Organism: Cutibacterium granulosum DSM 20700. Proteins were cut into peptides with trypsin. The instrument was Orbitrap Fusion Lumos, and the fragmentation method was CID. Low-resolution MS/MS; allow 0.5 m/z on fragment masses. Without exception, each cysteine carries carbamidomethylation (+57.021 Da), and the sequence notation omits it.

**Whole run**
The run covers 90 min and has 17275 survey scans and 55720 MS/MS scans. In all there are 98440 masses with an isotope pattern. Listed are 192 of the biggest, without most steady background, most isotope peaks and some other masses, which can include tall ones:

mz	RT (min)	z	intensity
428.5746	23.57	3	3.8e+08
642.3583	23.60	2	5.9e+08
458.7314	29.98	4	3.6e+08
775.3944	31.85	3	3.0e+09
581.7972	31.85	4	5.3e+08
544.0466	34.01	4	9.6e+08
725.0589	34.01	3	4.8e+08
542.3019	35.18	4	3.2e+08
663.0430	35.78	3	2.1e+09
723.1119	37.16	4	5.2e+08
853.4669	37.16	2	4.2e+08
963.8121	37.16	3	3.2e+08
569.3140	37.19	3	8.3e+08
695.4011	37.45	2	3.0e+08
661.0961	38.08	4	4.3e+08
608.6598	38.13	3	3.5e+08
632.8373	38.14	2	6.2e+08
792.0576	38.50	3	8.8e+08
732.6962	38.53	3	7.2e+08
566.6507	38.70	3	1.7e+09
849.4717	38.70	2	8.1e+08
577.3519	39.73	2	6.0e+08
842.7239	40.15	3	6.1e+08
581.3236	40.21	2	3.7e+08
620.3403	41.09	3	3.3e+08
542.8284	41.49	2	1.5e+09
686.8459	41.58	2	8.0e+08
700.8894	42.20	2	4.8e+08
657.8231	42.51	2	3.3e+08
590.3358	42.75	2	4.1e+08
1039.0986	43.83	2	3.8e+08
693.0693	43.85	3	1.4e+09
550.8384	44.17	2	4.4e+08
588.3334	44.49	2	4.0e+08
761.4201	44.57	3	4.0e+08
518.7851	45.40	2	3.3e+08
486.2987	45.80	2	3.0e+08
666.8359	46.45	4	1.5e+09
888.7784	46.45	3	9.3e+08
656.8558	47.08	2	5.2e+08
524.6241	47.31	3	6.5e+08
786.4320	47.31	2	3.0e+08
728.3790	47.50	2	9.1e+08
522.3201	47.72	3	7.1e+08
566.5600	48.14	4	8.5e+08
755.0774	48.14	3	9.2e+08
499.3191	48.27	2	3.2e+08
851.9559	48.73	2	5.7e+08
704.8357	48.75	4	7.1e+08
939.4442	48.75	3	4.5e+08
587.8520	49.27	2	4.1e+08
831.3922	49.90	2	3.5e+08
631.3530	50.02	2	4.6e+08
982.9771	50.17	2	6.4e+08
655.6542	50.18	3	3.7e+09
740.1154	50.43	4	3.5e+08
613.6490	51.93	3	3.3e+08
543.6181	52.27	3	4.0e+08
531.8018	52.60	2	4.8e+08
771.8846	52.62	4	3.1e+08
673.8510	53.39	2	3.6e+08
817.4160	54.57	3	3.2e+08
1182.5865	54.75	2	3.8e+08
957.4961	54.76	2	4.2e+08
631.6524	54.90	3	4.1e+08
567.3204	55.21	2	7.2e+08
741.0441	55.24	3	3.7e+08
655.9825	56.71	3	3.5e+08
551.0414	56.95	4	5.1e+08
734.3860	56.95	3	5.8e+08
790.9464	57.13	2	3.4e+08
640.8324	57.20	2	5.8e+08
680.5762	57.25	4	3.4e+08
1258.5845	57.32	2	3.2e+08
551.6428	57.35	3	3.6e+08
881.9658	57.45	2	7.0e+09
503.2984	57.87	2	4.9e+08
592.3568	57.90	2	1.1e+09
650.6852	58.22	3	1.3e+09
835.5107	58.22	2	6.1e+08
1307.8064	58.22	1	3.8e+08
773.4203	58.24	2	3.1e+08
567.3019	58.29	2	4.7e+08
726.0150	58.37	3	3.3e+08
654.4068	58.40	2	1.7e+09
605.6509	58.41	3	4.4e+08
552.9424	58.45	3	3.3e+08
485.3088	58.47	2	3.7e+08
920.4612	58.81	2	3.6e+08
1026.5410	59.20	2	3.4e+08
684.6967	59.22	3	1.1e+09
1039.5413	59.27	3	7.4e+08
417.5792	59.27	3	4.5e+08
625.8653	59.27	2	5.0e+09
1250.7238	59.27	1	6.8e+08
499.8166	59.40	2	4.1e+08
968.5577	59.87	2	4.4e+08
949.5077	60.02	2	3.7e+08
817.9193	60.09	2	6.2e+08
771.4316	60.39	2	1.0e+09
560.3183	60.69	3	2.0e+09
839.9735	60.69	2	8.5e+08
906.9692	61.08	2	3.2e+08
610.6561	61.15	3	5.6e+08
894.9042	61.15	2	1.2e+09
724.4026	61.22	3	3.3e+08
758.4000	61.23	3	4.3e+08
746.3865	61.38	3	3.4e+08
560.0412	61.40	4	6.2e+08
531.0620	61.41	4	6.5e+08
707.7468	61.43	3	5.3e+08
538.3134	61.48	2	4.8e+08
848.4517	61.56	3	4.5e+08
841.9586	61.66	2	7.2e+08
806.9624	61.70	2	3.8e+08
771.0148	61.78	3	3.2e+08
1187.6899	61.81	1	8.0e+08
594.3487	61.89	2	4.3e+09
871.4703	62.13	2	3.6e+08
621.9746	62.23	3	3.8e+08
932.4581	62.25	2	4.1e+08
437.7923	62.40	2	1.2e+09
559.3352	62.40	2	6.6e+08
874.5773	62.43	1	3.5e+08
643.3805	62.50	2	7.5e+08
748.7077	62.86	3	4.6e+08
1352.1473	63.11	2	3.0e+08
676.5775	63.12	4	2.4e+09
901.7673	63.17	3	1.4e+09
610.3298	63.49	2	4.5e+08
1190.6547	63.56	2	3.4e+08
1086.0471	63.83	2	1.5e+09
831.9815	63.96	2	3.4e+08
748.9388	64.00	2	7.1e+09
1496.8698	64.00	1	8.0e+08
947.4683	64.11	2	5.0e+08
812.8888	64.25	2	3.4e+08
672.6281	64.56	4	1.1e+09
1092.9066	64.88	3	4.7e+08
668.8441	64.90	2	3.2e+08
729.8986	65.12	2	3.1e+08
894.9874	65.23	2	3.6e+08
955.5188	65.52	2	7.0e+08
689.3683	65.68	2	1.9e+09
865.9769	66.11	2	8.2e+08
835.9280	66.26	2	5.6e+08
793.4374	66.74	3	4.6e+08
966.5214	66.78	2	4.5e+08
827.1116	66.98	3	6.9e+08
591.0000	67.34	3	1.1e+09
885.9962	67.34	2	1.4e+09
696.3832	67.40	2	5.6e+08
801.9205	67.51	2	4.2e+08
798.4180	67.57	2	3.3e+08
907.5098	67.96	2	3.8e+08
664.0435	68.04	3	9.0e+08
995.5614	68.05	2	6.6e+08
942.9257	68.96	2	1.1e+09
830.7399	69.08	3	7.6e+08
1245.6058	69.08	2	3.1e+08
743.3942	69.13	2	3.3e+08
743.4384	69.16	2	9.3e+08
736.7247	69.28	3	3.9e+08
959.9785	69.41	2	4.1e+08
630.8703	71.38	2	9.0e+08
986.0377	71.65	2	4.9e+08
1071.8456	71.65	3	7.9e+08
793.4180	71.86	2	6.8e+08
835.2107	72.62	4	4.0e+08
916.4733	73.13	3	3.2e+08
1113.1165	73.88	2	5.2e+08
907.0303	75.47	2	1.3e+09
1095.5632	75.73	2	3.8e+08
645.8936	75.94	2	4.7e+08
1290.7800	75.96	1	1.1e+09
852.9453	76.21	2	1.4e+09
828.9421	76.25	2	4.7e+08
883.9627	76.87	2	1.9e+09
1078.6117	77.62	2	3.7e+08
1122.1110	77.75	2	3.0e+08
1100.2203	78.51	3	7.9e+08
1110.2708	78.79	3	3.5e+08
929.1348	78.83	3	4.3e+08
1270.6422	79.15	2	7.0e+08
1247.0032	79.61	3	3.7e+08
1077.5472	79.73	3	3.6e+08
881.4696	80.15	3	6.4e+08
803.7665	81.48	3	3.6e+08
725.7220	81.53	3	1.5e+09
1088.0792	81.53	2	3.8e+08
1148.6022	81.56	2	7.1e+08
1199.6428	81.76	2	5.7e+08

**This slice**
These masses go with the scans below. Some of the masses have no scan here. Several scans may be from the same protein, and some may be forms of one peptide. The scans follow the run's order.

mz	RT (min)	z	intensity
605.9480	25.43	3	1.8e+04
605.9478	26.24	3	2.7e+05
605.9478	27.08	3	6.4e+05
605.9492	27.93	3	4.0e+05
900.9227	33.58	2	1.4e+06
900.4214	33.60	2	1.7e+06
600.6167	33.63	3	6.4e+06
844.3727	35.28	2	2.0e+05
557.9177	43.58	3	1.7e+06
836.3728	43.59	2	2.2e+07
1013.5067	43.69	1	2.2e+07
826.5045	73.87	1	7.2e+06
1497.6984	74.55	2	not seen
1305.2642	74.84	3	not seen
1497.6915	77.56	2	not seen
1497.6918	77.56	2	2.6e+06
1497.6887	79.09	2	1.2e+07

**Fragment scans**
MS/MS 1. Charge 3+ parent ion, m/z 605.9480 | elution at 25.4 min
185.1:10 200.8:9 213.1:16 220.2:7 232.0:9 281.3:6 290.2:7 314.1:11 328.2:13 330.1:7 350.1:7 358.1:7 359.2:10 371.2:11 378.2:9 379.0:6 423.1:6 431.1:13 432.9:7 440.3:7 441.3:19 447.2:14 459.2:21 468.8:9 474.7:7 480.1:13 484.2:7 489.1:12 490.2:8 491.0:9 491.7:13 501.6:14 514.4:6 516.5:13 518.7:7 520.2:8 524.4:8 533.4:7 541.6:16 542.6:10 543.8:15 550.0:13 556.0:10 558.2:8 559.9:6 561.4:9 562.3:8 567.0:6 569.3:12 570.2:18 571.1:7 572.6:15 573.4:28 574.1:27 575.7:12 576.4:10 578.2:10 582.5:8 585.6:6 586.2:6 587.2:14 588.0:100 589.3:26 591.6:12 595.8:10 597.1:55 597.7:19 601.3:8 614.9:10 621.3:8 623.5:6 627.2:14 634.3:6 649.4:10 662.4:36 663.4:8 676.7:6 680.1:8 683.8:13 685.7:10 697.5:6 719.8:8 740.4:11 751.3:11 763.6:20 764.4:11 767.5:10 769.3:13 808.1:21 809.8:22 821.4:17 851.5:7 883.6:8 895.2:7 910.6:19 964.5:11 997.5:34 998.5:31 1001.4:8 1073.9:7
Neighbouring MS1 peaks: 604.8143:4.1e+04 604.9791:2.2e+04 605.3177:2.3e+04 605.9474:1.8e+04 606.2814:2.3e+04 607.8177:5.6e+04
Proposed peptide: TPEMFAGM[Oxidation]TATSGDQKK (confidence 85%) / TPEM[Oxidation]FAGMTATSGDQKK (confidence 15%)
From: VWFA domain-containing protein (L860_00785, A0A9X5R3M5)
Peak annotations under the best match: 662.4 -> y6; 763.6 -> y7; 570.2 -> y11^2; 328.2 -> b3; 459.2 -> b4; 491.7 -> b9^2; 621.3 -> b12^2; 597.1 -> y12-H2O^2; 441.3 -> b8^2 or b4-H2O; 663.4 -> y6 M+1; 764.4 -> y7 M+1

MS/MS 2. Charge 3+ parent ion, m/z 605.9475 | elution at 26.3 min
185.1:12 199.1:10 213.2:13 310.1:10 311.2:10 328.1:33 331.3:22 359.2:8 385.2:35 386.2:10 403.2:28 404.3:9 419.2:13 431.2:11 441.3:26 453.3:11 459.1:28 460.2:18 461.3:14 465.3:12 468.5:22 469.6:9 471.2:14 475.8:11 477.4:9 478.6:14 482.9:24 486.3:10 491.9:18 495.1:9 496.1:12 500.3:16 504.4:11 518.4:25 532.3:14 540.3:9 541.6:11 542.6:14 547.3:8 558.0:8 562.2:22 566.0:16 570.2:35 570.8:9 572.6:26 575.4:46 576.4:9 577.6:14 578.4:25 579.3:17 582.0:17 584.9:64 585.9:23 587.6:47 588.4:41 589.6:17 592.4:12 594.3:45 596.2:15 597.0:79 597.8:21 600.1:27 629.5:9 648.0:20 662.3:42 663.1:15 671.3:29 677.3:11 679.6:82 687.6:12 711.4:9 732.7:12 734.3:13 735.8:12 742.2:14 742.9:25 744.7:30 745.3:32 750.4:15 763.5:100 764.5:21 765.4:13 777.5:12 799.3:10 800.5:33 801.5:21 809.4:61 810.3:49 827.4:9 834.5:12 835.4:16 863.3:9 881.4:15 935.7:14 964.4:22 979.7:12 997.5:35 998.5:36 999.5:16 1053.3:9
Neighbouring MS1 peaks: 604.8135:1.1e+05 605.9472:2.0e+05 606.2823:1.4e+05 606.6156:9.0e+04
The same precursor as scan 1. The peaks in common include scan 1's b3, b4, b9^2, y6, y7 and y11^2.
Proposed peptide: TPEMFAGM[Oxidation]TATSGDQKK (confidence 90%) / TPEM[Oxidation]FAGMTATSGDQKK (confidence 5%)
From: VWFA domain-containing protein (L860_00785, A0A9X5R3M5)
Peak annotations under the best match: 403.2 -> y3; 575.4 -> y5; 662.3 -> y6; 763.5 -> y7; 834.5 -> y8; 468.5 -> y9^2; 570.2 -> y11^2; 679.6 -> y13^2; 745.3 -> y14^2; 809.4 -> y15^2; 199.1 -> b2; 328.1 -> b3; 459.1 -> b4; 677.3 -> b6; 734.3 -> b7; 441.3 -> b8^2; 491.9 -> b9^2; 1053.3 -> b10; 835.4 -> b16^2; 385.2 -> y3-H2O; 310.1 -> b3-H2O; 518.4 -> y4 or b10-H2O^2; 404.3 -> y3 M+1; 576.4 -> y5 M+1; 663.1 -> y6 M+1; 764.5 -> y7 M+1

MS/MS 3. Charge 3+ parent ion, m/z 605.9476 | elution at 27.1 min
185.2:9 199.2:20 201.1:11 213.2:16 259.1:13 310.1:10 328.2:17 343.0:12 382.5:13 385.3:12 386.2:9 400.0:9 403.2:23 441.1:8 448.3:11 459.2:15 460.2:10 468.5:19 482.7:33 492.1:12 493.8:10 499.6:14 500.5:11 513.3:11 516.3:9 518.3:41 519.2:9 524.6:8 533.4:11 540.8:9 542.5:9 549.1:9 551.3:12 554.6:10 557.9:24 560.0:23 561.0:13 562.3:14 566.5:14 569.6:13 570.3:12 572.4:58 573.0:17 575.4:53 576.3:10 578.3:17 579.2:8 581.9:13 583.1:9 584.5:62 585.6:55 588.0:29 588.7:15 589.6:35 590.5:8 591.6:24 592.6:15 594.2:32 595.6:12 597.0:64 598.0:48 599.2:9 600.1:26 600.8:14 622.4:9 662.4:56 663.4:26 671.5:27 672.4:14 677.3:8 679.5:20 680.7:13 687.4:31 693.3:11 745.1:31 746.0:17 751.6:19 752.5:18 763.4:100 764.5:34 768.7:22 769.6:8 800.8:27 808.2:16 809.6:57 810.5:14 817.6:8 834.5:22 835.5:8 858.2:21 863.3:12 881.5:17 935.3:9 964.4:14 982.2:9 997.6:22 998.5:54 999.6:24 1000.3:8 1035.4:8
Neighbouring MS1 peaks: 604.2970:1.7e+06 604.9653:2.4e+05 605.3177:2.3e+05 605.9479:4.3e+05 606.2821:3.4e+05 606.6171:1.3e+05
The same precursor as scan 2. A modification may sit on another residue here, which would move the fragments between the two sites. The peaks in common include that scan's y3, y5, y6, y7, y8, y9^2, y14^2 and y15^2.
Proposed peptide: TPEM[Oxidation]FAGMTATSGDQKK (confidence 80%) / TPEMFAGM[Oxidation]TATSGDQKK (confidence 20%)
From: VWFA domain-containing protein (L860_00785, A0A9X5R3M5)
Peak annotations under the best match: 403.2 -> y3; 518.3 -> y4; 575.4 -> y5; 662.4 -> y6; 763.4 -> y7; 834.5 -> y8; 468.5 -> y9^2; 562.3 -> y11^2; 671.5 -> y13^2; 745.1 -> y14^2; 809.6 -> y15^2; 858.2 -> y16^2; 572.4 -> y16^3; 199.2 -> b2; 328.2 -> b3; 693.3 -> b6; 817.6 -> y8-NH3; 310.1 -> b3-H2O; 482.7 -> b9-H2O^2; 1035.4 -> b10-H2O; 519.2 -> y4 M+1; 576.3 -> y5 M+1; 663.4 -> y6 M+1; 764.5 -> y7 M+1

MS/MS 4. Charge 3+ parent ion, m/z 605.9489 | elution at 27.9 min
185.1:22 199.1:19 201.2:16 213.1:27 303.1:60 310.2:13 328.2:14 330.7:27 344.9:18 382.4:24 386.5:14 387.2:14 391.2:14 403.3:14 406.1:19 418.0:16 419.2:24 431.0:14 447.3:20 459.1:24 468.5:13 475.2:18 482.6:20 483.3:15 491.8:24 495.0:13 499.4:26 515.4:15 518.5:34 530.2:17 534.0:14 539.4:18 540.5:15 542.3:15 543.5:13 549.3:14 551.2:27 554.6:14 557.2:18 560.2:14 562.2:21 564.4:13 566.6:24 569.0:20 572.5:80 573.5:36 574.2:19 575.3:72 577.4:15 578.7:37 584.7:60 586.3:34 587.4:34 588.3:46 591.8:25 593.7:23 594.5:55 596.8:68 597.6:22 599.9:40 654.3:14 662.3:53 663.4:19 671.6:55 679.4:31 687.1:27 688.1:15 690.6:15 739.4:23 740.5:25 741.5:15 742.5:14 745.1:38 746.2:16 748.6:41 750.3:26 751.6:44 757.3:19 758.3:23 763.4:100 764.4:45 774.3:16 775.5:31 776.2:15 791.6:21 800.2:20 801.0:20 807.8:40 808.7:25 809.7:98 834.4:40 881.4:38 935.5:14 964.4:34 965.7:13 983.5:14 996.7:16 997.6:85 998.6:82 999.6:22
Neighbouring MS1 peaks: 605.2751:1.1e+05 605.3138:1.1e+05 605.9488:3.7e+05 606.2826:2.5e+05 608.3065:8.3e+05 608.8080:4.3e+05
The same precursor as scan 1, but 3 min later. A modification may sit on another residue here, which would move the fragments between the two sites. Recurring here: scan 1's b3, b9^2, y6 and y7.
Proposed peptide: TPEM[Oxidation]FAGMTATSGDQKK (confidence 98%)
From: VWFA domain-containing protein (L860_00785, A0A9X5R3M5)
Peak annotations: 403.3 -> y3; 575.3 -> y5; 662.3 -> y6; 763.4 -> y7; 834.4 -> y8; 418.0 -> y8^2; 935.5 -> y9; 468.5 -> y9^2; 534.0 -> y10^2; 562.2 -> y11^2; 671.6 -> y13^2; 745.1 -> y14^2; 809.7 -> y15^2; 572.5 -> y16^3; 199.1 -> b2; 328.2 -> b3; 475.2 -> b4; 750.3 -> b7; 881.4 -> b8; 491.8 -> b9^2; 518.5 -> y4 or b10-H2O^2; 663.4 -> y6 M+1; 764.4 -> y7 M+1

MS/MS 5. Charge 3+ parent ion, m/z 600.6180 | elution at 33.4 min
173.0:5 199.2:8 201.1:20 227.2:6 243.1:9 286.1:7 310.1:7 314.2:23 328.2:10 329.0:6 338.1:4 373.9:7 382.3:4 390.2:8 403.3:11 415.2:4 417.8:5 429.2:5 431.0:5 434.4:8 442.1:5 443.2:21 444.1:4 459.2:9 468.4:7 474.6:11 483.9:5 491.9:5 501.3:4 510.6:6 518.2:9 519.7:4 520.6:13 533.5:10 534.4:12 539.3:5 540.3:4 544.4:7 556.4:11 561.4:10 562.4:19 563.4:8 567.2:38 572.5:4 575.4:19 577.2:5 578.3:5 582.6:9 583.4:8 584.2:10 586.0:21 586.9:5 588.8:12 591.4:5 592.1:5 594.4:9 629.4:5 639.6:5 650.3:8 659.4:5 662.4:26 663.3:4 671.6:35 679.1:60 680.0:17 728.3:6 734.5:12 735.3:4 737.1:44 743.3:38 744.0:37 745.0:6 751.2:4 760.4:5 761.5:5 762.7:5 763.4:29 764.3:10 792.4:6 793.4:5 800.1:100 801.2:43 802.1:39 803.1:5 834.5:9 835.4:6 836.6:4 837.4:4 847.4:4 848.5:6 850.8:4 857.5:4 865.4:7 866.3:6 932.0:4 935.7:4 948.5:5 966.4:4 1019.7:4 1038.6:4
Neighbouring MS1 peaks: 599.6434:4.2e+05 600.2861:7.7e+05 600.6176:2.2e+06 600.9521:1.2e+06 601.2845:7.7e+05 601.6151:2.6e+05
Relative to scan 2, this peptide measures about 15.99 Da lighter. Recurring here: scan 2's b4, b7, y3, y5, y6, y7, y8 and y9^2. Moved by the same mass, divided by the ion's charge: scan 2's y11^2 to 562.4, y13^2 to 671.6, y14^2 to 737.1.
Proposed peptide: TPEMFAGMTATSGDQKK (confidence 99%)
From: VWFA domain-containing protein (L860_00785, A0A9X5R3M5)
Peak annotations: 403.3 -> y3; 518.2 -> y4; 575.4 -> y5; 662.4 -> y6; 763.4 -> y7; 834.5 -> y8; 417.8 -> y8^2; 468.4 -> y9^2; 562.4 -> y11^2; 671.6 -> y13^2; 737.1 -> y14^2; 567.2 -> y16^3; 199.2 -> b2; 328.2 -> b3; 459.2 -> b4; 734.5 -> b7; 865.4 -> b8; 966.4 -> b9; 501.3 -> y4-NH3; 847.4 -> b8-H2O; 663.3 -> y6 M+1; 735.3 -> b7 M+1; 764.3 -> y7 M+1; 835.4 -> y8 M+1

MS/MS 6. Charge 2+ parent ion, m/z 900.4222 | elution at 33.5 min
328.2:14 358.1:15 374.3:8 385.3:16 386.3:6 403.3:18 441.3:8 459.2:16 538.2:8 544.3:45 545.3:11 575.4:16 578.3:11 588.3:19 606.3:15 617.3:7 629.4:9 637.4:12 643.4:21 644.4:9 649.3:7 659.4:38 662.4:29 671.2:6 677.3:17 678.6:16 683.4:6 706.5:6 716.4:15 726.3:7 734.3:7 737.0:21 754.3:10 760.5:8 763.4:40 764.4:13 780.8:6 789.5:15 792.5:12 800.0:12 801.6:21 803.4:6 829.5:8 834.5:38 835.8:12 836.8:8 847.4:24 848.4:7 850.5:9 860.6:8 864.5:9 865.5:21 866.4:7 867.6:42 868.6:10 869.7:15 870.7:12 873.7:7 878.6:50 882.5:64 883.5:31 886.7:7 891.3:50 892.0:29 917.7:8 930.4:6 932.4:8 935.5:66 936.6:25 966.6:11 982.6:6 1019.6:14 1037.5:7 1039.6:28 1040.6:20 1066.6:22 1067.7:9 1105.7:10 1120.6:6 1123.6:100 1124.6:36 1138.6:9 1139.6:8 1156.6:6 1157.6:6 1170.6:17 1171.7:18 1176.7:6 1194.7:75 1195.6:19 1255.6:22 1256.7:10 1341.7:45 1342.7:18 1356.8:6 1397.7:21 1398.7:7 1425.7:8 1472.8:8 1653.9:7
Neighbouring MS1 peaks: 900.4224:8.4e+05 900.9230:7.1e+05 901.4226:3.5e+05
The same neutral mass as scan 5, in a different charge state and at about the same time. The peaks in common include that scan's b8, b9, y3, y5, y6, y7, y8 and y14^2.
Proposed peptide: TPEMFAGMTATSGDQKK (confidence 99%)
From: VWFA domain-containing protein (L860_00785, A0A9X5R3M5)
Peak annotations: 403.3 -> y3; 575.4 -> y5; 662.4 -> y6; 763.4 -> y7; 834.5 -> y8; 935.5 -> y9; 1066.6 -> y10; 1123.6 -> y11; 1194.7 -> y12; 1341.7 -> y13; 1472.8 -> y14; 737.0 -> y14^2; 801.6 -> y15^2; 328.2 -> b3; 459.2 -> b4; 606.3 -> b5; 677.3 -> b6; 734.3 -> b7; 865.5 -> b8; 966.6 -> b9; 1037.5 -> b10; 1138.6 -> b11; 1397.7 -> b14; 1653.9 -> b16; 385.3 -> y3-H2O; 917.7 -> y9-H2O; 1176.7 -> y12-H2O; 441.3 -> b4-H2O; 588.3 -> b5-H2O; 659.4 -> b6-H2O; 716.4 -> b7-H2O; 847.4 -> b8-H2O; 1019.6 -> b10-H2O; 1120.6 -> b11-H2O; 578.3 -> a5; 649.3 -> a6; 706.5 -> a7; 891.3 -> prec-H2O^2; 764.4 -> y7 M+1; 848.4 -> b8-H2O M+1; 866.4 -> b8 M+1; 936.6 -> y9 M+1; 1067.7 -> y10 M+1; 1124.6 -> y11 M+1; 1139.6 -> b11 M+1; 1195.6 -> y12 M+1; 1342.7 -> y13 M+1; 1398.7 -> b14 M+1

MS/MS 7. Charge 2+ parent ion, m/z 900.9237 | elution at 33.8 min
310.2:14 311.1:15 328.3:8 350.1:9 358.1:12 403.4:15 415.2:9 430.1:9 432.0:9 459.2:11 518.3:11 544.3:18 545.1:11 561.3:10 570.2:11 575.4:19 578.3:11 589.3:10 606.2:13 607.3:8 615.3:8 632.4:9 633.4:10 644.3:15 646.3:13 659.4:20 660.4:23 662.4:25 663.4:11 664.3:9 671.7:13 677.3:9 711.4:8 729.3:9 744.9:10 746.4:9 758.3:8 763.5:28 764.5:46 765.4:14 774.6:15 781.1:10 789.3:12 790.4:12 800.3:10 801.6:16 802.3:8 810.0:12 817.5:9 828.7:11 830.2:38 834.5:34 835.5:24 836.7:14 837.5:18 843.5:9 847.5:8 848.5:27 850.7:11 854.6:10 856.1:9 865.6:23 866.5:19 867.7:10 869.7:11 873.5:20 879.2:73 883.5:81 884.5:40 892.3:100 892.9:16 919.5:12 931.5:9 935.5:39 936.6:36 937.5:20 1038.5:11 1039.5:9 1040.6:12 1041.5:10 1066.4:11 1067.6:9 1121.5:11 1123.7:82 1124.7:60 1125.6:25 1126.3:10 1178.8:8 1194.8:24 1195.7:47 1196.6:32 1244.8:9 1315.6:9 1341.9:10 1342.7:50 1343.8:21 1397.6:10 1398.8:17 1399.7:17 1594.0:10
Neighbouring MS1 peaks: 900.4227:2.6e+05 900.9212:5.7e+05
Proposed peptide: TPEMFAGMTATSGDQKK as its M+1 isotope (confidence 98%)
From: VWFA domain-containing protein (L860_00785, A0A9X5R3M5)
Peak annotations: 403.4 -> y3; 518.3 -> y4; 575.4 -> y5; 662.4 -> y6; 763.5 -> y7; 834.5 -> y8; 935.5 -> y9; 1066.4 -> y10; 1123.7 -> y11; 1194.8 -> y12; 801.6 -> y15^2; 328.3 -> b3; 459.2 -> b4; 606.2 -> b5; 677.3 -> b6; 1397.6 -> b14; 746.4 -> y7-NH3; 817.5 -> y8-NH3; 310.2 -> b3-H2O; 659.4 -> b6-H2O; 847.5 -> b8-H2O; 578.3 -> a5; 892.3 -> prec-NH3^2; 663.4 -> y6 M+1; 835.5 -> y8 M+1; 1067.6 -> y10 M+1; 1124.7 -> y11 M+1

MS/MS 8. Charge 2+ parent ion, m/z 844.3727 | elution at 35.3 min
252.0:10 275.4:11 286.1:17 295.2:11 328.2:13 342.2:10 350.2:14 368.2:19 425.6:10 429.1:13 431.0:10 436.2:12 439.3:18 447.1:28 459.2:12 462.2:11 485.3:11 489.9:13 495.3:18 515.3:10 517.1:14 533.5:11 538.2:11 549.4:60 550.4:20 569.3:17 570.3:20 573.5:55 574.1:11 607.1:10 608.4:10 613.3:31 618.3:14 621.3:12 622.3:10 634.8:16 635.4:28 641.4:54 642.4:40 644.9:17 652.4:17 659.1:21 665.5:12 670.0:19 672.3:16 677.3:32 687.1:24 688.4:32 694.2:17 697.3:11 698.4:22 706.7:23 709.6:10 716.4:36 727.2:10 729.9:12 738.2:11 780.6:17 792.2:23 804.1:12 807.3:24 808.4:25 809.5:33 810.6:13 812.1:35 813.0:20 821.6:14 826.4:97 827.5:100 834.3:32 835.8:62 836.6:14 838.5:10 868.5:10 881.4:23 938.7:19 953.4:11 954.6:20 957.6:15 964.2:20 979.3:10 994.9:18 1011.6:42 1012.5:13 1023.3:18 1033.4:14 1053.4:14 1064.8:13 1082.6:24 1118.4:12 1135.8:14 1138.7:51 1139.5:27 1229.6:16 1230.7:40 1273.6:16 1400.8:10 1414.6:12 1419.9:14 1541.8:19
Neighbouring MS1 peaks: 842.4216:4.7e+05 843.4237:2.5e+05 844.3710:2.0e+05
Compared with scan 2, this peptide measures about 128.09 Da lighter. The peaks in common include that scan's b3, b4, b6 and b10. Moved by the same mass: that scan's y3 to 275.4 (y2 here), y5 to 447.1 (y4 here), y7 to 635.4 (y6 here).
Proposed peptide: TPEMFAGM[Oxidation]TATSGDQK (confidence 99%)
From: VWFA domain-containing protein (L860_00785, A0A9X5R3M5)
Peak annotations: 275.4 -> y2; 447.1 -> y4; 635.4 -> y6; 807.3 -> y8; 954.6 -> y9; 1011.6 -> y10; 1082.6 -> y11; 1229.6 -> y12; 328.2 -> b3; 459.2 -> b4; 677.3 -> b6; 881.4 -> b8; 1053.4 -> b10; 1541.8 -> b15; 618.3 -> y6-NH3; 716.4 -> b7-H2O; 835.8 -> prec-H2O^2; 1012.5 -> y10 M+1

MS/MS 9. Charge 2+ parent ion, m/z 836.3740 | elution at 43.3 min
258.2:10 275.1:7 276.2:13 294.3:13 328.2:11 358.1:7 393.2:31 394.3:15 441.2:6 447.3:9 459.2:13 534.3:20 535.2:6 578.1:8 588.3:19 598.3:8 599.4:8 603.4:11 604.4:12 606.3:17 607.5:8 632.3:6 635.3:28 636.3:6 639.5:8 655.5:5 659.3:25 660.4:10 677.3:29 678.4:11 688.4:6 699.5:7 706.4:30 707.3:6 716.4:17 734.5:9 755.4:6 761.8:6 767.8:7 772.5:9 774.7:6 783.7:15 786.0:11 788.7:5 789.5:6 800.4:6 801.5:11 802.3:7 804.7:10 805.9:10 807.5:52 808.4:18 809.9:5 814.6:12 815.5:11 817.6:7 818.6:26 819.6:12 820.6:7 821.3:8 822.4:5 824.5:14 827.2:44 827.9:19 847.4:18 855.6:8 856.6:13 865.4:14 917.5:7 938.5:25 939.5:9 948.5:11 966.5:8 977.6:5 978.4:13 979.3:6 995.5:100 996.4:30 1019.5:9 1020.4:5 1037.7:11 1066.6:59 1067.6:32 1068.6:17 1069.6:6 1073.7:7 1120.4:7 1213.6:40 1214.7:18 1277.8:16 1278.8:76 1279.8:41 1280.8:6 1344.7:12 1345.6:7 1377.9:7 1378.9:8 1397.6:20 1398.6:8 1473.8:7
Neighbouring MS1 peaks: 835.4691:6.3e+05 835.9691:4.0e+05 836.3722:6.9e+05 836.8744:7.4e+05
Compared with scan 8, this peptide measures about 16.00 Da lighter. Recurring here: scan 8's b3, b4, b6, y2, y4, y6 and y8. Shifted by that mass: scan 8's b8 to 865.4, y9 to 938.5, y10 to 995.5, y11 to 1066.6, y12 to 1213.6.
Proposed peptide: TPEMFAGMTATSGDQK (confidence 99%)
From: VWFA domain-containing protein (L860_00785, A0A9X5R3M5)
Peak annotations: 275.1 -> y2; 447.3 -> y4; 534.3 -> y5; 635.3 -> y6; 706.4 -> y7; 807.5 -> y8; 938.5 -> y9; 995.5 -> y10; 1066.6 -> y11; 1213.6 -> y12; 1344.7 -> y13; 1473.8 -> y14; 786.0 -> y15^2; 328.2 -> b3; 459.2 -> b4; 606.3 -> b5; 677.3 -> b6; 734.5 -> b7; 865.4 -> b8; 966.5 -> b9; 1397.6 -> b14; 258.2 -> y2-NH3; 688.4 -> y7-H2O; 789.5 -> y8-H2O; 977.6 -> y10-H2O; 598.3 -> y12-H2O^2; 441.2 -> b4-H2O; 588.3 -> b5-H2O; 659.3 -> b6-H2O; 716.4 -> b7-H2O; 847.4 -> b8-H2O; 948.5 -> b9-H2O; 1019.5 -> b10-H2O; 827.2 -> prec-H2O^2; 535.2 -> y5 M+1; 636.3 -> y6 M+1; 660.4 -> b6-H2O M+1; 678.4 -> b6 M+1; 707.3 -> y7 M+1; 808.4 -> y8 M+1; 939.5 -> y9 M+1; 996.4 -> y10 M+1; 1020.4 -> b10-H2O M+1; 1067.6 -> y11 M+1; 1214.7 -> y12 M+1; 1345.6 -> y13 M+1; 1398.6 -> b14 M+1

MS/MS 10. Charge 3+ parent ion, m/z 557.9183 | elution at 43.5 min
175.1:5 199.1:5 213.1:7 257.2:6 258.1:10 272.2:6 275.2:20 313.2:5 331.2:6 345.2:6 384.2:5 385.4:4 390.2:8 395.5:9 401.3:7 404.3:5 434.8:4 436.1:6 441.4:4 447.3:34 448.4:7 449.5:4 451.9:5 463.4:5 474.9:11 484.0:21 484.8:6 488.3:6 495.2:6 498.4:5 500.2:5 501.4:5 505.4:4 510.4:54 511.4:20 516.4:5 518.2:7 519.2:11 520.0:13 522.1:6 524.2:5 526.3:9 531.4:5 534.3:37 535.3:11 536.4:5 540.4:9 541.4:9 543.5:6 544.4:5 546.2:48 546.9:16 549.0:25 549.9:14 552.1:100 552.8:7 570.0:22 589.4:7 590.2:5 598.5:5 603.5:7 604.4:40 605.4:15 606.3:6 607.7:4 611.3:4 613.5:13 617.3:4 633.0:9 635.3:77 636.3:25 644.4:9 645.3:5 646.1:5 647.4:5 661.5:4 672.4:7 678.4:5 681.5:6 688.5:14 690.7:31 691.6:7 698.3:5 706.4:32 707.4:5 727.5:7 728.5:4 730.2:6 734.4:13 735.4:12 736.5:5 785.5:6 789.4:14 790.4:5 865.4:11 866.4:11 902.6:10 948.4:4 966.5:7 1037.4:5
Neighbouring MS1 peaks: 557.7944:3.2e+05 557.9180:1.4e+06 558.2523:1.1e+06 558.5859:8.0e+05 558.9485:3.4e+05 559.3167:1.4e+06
Same neutral mass as scan 9, at another charge and at about the same time. Recurring here: scan 9's b7, b8, b9, y2, y4, y5, y6 and y7.
Proposed peptide: TPEMFAGMTATSGDQK (confidence 99%)
From: VWFA domain-containing protein (L860_00785, A0A9X5R3M5)
Peak annotations: 275.2 -> y2; 390.2 -> y3; 447.3 -> y4; 534.3 -> y5; 635.3 -> y6; 706.4 -> y7; 404.3 -> y8^2; 199.1 -> b2; 734.4 -> b7; 865.4 -> b8; 966.5 -> b9; 484.0 -> b9^2; 1037.4 -> b10; 519.2 -> b10^2; 570.0 -> b11^2; 613.5 -> b12^2; 257.2 -> y2-H2O; 258.1 -> y2-NH3; 617.3 -> y6-H2O; 688.5 -> y7-H2O; 789.4 -> y8-H2O; 395.5 -> y8-H2O^2; 948.4 -> b9-H2O; 474.9 -> b9-H2O^2; 510.4 -> b10-H2O^2; 604.4 -> b12-H2O^2; 633.0 -> b13-H2O^2; 552.1 -> prec-H2O^3; 448.4 -> y4 M+1; 535.3 -> y5 M+1; 636.3 -> y6 M+1; 707.4 -> y7 M+1

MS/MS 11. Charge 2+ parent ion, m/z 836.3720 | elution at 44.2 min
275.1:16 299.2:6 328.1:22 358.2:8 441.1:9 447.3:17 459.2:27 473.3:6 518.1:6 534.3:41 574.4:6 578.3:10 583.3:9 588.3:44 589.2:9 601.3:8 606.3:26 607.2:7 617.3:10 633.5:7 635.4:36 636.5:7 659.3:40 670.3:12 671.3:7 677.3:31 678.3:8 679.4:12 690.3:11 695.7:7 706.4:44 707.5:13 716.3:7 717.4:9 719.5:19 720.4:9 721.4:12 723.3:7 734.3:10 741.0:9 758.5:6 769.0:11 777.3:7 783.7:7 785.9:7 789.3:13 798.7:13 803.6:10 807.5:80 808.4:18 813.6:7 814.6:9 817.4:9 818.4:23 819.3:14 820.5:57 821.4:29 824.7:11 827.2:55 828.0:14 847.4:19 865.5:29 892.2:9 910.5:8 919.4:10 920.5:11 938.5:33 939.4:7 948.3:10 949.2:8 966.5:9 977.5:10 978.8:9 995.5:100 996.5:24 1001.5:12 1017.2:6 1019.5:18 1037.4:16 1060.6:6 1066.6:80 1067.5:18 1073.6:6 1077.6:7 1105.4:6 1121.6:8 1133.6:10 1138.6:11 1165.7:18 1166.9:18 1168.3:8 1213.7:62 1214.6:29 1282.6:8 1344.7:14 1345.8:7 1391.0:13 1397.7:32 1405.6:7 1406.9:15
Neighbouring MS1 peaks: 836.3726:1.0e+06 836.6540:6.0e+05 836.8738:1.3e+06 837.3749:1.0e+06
Same neutral mass as scan 10, in a different charge state. Shared peaks include that scan's b8, b9, b10, y2, y4, y5, y6 and y7.
Proposed peptide: TPEMFAGMTATSGDQK (confidence 99%)
From: VWFA domain-containing protein (L860_00785, A0A9X5R3M5)
Peak annotations: 275.1 -> y2; 447.3 -> y4; 534.3 -> y5; 635.4 -> y6; 706.4 -> y7; 807.5 -> y8; 938.5 -> y9; 995.5 -> y10; 1066.6 -> y11; 1213.7 -> y12; 1344.7 -> y13; 785.9 -> y15^2; 328.1 -> b3; 459.2 -> b4; 606.3 -> b5; 677.3 -> b6; 734.3 -> b7; 865.5 -> b8; 966.5 -> b9; 1037.4 -> b10; 1138.6 -> b11; 1282.6 -> b13; 1397.7 -> b14; 920.5 -> y9-H2O; 588.3 -> b5-H2O; 659.3 -> b6-H2O; 716.3 -> b7-H2O; 847.4 -> b8-H2O; 1019.5 -> b10-H2O; 578.3 -> a5; 827.2 -> prec-H2O^2; 589.2 -> b5-H2O M+1; 607.2 -> b5 M+1; 636.5 -> y6 M+1; 678.3 -> b6 M+1; 707.5 -> y7 M+1; 808.4 -> y8 M+1; 939.4 -> y9 M+1; 996.5 -> y10 M+1; 1067.5 -> y11 M+1; 1214.6 -> y12 M+1; 1345.8 -> y13 M+1

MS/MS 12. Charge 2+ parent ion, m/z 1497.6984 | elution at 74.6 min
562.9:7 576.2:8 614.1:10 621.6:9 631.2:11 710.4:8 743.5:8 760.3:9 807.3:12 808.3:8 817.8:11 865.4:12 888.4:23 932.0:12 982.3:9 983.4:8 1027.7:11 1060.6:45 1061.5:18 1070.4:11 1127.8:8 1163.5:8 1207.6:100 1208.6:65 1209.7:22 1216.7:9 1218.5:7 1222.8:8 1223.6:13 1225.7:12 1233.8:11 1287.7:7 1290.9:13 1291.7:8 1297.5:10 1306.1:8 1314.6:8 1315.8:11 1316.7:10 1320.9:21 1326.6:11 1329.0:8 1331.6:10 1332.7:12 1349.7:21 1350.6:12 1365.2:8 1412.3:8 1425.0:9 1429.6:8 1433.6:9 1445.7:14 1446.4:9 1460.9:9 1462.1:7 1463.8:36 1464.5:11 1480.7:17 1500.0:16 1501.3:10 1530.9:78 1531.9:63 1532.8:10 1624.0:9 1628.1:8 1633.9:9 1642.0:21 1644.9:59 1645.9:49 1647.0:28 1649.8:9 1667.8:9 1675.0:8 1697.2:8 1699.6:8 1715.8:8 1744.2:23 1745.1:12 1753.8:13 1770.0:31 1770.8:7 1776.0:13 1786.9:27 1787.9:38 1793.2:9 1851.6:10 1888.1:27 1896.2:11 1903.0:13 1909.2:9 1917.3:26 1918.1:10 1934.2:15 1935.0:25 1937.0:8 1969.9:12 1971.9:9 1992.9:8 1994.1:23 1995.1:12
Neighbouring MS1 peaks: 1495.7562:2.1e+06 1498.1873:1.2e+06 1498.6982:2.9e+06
Proposed peptide: NGFMNYDSASYVNPLIFGDGAEGITNAR as its M+1 isotope (confidence 70%) / NGFMNYDSASYVN[Deamidated]PLIFGDGAEGITNAR (confidence 10%) / N[Deamidated]GFMNYDSASYVNPLIFGDGAEGITNAR (confidence 5%) / something else (confidence 15%)
From: VWFA domain-containing protein (L860_00785, A0A9X5R3M5)
Peak annotations under the best match: 631.2 -> y6; 760.3 -> y7; 888.4 -> y9; 1060.6 -> y11; 1207.6 -> y12; 1320.9 -> y13; 1530.9 -> y15; 1644.9 -> y16; 1744.2 -> y17; 1994.1 -> y19; 1349.7 -> b12; 1463.8 -> b13; 1786.9 -> b16; 1934.2 -> b17; 743.5 -> y7-NH3; 1628.1 -> y16-NH3; 710.4 -> b6-NH3; 1331.6 -> b12-H2O; 1332.7 -> b12-NH3; 1445.7 -> b13-H2O; 1770.0 -> b16-NH3; 1061.5 -> y11 M+1; 1208.6 -> y12 M+1; 1350.6 -> b12 M+1; 1531.9 -> y15 M+1; 1645.9 -> y16 M+1; 1745.1 -> y17 M+1; 1770.8 -> b16-NH3 M+1; 1995.1 -> y19 M+1

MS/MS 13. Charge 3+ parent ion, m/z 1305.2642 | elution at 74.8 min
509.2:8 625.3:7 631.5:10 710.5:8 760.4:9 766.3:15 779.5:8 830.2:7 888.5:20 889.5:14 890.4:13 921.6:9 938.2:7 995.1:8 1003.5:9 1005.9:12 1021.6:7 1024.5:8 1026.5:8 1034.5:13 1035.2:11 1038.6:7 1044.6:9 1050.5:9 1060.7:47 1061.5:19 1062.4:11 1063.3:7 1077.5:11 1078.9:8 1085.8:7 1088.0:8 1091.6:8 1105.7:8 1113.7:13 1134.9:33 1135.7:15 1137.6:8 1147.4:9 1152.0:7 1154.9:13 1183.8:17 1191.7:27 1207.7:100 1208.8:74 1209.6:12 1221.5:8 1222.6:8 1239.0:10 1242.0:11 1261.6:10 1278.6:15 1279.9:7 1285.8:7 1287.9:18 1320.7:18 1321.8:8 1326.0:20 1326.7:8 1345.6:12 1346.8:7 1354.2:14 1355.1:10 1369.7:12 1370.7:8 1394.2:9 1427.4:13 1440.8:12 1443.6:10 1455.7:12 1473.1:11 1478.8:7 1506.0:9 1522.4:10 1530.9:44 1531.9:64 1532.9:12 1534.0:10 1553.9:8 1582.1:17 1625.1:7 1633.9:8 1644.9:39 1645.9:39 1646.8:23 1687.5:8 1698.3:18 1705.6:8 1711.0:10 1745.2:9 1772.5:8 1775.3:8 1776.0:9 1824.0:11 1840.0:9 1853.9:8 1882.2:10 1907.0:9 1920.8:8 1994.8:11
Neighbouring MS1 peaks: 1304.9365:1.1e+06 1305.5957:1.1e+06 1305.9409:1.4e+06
Proposed peptide: GLDSFENRN[Deamidated]GFMN[Deamidated]YDSASYVNPLIFGDGAEGITNAR (confidence 35%) / GLDSFENRN[Deamidated]GFMNYDSASYVN[Deamidated]PLIFGDGAEGITNAR (confidence 15%) / GLDSFENR[Deamidated]NGFMN[Deamidated]YDSASYVNPLIFGDGAEGITNAR (confidence 10%) / GLDSFENR[Deamidated]NGFMNYDSASYVN[Deamidated]PLIFGDGAEGITNAR (confidence 5%) / something else (confidence 35%)
From: VWFA domain-containing protein (L860_00785, A0A9X5R3M5), if the peptide is right
Peak annotations under the best match: 631.5 -> y6; 760.4 -> y7; 888.5 -> y9; 1003.5 -> y10; 1060.7 -> y11; 1207.7 -> y12; 1320.7 -> y13; 1530.9 -> y15; 1644.9 -> y16; 1907.0 -> y18; 1440.8 -> y27^2; 1034.5 -> b9; 1091.6 -> b10; 1369.7 -> b12; 1920.8 -> b17; 1085.8 -> b19^2; 1354.2 -> b24^2; 1221.5 -> b11-NH3; 1183.8 -> b21-H2O^2; 889.5 -> y9 M+1; 1061.5 -> y11 M+1; 1208.8 -> y12 M+1; 1222.6 -> b11-NH3 M+1; 1321.8 -> y13 M+1; 1370.7 -> b12 M+1; 1645.9 -> y16 M+1

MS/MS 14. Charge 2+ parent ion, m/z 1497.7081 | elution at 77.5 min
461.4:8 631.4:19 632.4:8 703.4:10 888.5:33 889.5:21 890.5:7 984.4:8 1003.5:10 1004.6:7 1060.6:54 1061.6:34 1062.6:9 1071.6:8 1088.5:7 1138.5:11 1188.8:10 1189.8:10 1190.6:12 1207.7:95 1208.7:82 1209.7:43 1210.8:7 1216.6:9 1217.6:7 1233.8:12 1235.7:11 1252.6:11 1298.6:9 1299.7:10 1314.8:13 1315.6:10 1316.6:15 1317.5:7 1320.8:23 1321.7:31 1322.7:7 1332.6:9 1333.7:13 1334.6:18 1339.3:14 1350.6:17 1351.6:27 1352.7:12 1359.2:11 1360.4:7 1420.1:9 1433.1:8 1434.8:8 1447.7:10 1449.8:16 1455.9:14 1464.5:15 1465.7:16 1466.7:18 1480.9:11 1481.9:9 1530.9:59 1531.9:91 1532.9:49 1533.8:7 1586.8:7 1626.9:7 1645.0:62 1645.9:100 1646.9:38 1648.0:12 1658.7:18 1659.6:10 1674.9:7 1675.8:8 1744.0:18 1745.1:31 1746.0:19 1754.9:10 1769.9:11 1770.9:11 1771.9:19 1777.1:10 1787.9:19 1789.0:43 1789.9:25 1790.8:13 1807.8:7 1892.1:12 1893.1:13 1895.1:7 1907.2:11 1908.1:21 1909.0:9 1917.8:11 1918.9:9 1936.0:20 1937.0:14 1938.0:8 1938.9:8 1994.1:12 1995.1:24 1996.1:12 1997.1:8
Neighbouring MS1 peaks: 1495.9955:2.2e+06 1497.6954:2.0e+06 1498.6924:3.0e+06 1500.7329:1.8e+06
Proposed peptide: NGFMN[Deamidated]YDSASYVNPLIFGDGAEGITNAR (confidence 45%) / N[Deamidated]GFMNYDSASYVNPLIFGDGAEGITNAR (confidence 45%)
From: VWFA domain-containing protein (L860_00785, A0A9X5R3M5)
Peak annotations under the best match: 461.4 -> y4; 631.4 -> y6; 888.5 -> y9; 1003.5 -> y10; 1060.6 -> y11; 1207.7 -> y12; 1320.8 -> y13; 1530.9 -> y15; 1645.0 -> y16; 1744.0 -> y17; 1907.2 -> y18; 1994.1 -> y19; 1088.5 -> b10; 1350.6 -> b12; 1674.9 -> b15; 1787.9 -> b16; 1190.6 -> y12-NH3; 1626.9 -> y16-H2O; 984.4 -> b9-NH3; 1332.6 -> b12-H2O; 1333.7 -> b12-NH3; 1447.7 -> b13-NH3; 1769.9 -> b16-H2O; 632.4 -> y6 M+1; 889.5 -> y9 M+1; 1004.6 -> y10 M+1; 1061.6 -> y11 M+1; 1208.7 -> y12 M+1; 1675.8 -> b15 M+1

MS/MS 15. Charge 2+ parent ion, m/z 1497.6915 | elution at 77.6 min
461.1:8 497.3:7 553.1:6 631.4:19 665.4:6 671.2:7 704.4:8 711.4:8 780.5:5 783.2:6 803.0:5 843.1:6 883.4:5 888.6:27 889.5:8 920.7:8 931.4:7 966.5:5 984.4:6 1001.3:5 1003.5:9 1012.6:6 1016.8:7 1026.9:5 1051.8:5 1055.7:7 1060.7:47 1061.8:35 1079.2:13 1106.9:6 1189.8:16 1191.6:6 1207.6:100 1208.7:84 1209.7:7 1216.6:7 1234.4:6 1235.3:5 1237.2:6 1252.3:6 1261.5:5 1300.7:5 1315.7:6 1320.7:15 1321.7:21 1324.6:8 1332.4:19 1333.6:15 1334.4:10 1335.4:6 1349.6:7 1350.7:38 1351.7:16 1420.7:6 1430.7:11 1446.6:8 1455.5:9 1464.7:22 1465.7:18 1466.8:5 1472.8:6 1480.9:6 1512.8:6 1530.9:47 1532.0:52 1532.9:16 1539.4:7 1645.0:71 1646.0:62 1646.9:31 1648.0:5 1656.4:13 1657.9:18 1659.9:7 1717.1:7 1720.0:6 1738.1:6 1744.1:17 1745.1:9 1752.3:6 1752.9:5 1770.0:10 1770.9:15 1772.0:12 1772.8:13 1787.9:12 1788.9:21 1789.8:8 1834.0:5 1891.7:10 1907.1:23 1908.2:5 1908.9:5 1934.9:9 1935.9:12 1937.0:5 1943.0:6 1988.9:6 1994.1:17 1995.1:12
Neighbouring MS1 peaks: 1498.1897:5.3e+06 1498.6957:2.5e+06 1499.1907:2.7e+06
Proposed peptide: N[Deamidated]GFMNYDSASYVNPLIFGDGAEGITNAR (confidence 60%) / NGFMN[Deamidated]YDSASYVNPLIFGDGAEGITNAR (confidence 20%) / something else (confidence 20%)
From: VWFA domain-containing protein (L860_00785, A0A9X5R3M5), if the peptide is right
Peak annotations under the best match: 631.4 -> y6; 888.6 -> y9; 1003.5 -> y10; 1060.7 -> y11; 1207.6 -> y12; 1320.7 -> y13; 1530.9 -> y15; 1645.0 -> y16; 1744.1 -> y17; 1907.1 -> y18; 1994.1 -> y19; 1001.3 -> b9; 1350.7 -> b12; 1464.7 -> b13; 1787.9 -> b16; 1934.9 -> b17; 711.4 -> b6-NH3; 984.4 -> b9-NH3; 1234.4 -> b11-NH3; 1446.6 -> b13-H2O; 1657.9 -> b15-NH3; 1770.0 -> b16-H2O; 1770.9 -> b16-NH3; 889.5 -> y9 M+1; 1061.8 -> y11 M+1; 1208.7 -> y12 M+1; 1235.3 -> b11-NH3 M+1; 1351.7 -> b12 M+1; 1465.7 -> b13 M+1; 1532.0 -> y15 M+1; 1646.0 -> y16 M+1; 1745.1 -> y17 M+1; 1772.0 -> b16-NH3 M+1; 1908.2 -> y18 M+1; 1935.9 -> b17 M+1; 1995.1 -> y19 M+1

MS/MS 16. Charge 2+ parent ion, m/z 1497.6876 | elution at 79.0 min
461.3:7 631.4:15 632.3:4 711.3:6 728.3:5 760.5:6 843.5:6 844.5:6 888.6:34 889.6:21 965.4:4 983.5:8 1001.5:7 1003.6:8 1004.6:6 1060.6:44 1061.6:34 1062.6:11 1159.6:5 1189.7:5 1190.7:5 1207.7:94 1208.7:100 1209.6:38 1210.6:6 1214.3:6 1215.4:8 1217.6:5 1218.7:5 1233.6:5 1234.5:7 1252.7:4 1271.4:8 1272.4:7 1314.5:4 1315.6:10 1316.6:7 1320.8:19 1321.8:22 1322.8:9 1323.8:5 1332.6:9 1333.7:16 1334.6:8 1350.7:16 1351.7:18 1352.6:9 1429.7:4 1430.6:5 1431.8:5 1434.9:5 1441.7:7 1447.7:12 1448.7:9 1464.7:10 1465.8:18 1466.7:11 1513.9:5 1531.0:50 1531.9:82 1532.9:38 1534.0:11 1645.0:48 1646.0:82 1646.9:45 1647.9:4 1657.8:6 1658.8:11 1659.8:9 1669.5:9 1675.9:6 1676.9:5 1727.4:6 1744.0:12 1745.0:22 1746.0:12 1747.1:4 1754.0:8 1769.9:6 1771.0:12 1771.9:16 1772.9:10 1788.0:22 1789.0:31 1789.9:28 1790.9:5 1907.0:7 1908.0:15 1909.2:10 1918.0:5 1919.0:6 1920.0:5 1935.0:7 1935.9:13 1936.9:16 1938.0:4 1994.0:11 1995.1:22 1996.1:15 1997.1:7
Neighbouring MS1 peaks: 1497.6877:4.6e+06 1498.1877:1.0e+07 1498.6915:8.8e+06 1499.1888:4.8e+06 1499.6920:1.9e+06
Proposed peptide: N[Deamidated]GFMNYDSASYVNPLIFGDGAEGITNAR (confidence 60%) / NGFMN[Deamidated]YDSASYVNPLIFGDGAEGITNAR (confidence 20%) / something else (confidence 20%)
From: VWFA domain-containing protein (L860_00785, A0A9X5R3M5)
Peak annotations under the best match: 461.3 -> y4; 631.4 -> y6; 760.5 -> y7; 888.6 -> y9; 1003.6 -> y10; 1060.6 -> y11; 1207.7 -> y12; 1320.8 -> y13; 1531.0 -> y15; 1645.0 -> y16; 1744.0 -> y17; 1907.0 -> y18; 1994.0 -> y19; 728.3 -> b6; 843.5 -> b7; 1001.5 -> b9; 1350.7 -> b12; 1464.7 -> b13; 1788.0 -> b16; 1935.0 -> b17; 1189.7 -> y12-H2O; 1513.9 -> y15-NH3; 711.3 -> b6-NH3; 983.5 -> b9-H2O; 1233.6 -> b11-H2O; 1234.5 -> b11-NH3; 1332.6 -> b12-H2O; 1333.7 -> b12-NH3; 1447.7 -> b13-NH3; 1657.8 -> b15-NH3; 1769.9 -> b16-H2O; 1771.0 -> b16-NH3; 1918.0 -> b17-NH3; 632.3 -> y6 M+1; 889.6 -> y9 M+1; 1004.6 -> y10 M+1; 1061.6 -> y11 M+1; 1334.6 -> b12-NH3 M+1; 1448.7 -> b13-NH3 M+1; 1771.9 -> b16-NH3 M+1; 1919.0 -> b17-NH3 M+1

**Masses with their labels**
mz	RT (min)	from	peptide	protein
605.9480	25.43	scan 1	TPEMFAGM[Oxidation]TATSGDQKK (site uncertain)	VWFA domain-containing protein (A0A9X5R3M5)
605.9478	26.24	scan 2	TPEMFAGM[Oxidation]TATSGDQKK (site uncertain)	VWFA domain-containing protein (A0A9X5R3M5)
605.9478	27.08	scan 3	TPEM[Oxidation]FAGMTATSGDQKK (site uncertain)	VWFA domain-containing protein (A0A9X5R3M5)
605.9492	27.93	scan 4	TPEM[Oxidation]FAGMTATSGDQKK	VWFA domain-containing protein (A0A9X5R3M5)
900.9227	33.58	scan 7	TPEMFAGMTATSGDQKK as its M+1 isotope	VWFA domain-containing protein (A0A9X5R3M5)
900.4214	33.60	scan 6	TPEMFAGMTATSGDQKK	VWFA domain-containing protein (A0A9X5R3M5)
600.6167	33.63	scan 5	TPEMFAGMTATSGDQKK	VWFA domain-containing protein (A0A9X5R3M5)
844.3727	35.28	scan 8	TPEMFAGM[Oxidation]TATSGDQK	VWFA domain-containing protein (A0A9X5R3M5)
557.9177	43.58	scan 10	TPEMFAGMTATSGDQK	VWFA domain-containing protein (A0A9X5R3M5)
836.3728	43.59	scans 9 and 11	TPEMFAGMTATSGDQK	VWFA domain-containing protein (A0A9X5R3M5)
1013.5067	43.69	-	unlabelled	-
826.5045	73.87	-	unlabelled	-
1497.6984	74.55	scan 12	NGFMNYDSASYVNPLIFGDGAEGITNAR as its M+1 isotope (uncertain)	VWFA domain-containing protein (A0A9X5R3M5)
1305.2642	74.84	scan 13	GLDSFENRN[Deamidated]GFMN[Deamidated]YDSASYVNPLIFGDGAEGITNAR (only a guess)	VWFA domain-containing protein (A0A9X5R3M5), if the peptide is right
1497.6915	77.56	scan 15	N[Deamidated]GFMNYDSASYVNPLIFGDGAEGITNAR (uncertain)	VWFA domain-containing protein (A0A9X5R3M5), if the peptide is right
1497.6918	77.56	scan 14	NGFMN[Deamidated]YDSASYVNPLIFGDGAEGITNAR (uncertain)	VWFA domain-containing protein (A0A9X5R3M5)
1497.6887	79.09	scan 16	N[Deamidated]GFMNYDSASYVNPLIFGDGAEGITNAR (site uncertain)	VWFA domain-containing protein (A0A9X5R3M5)

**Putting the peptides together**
- Scans 1, 2, 3, 4, 5, 6, 7, 8, 9, 10, 11, 12, 14 and 16: 3 peptides of VWFA domain-containing protein (L860_00785, A0A9X5R3M5). These scans cover residues 269-285 and 294-321 of its 874 residues. Scans 13 and 15 may belong here too.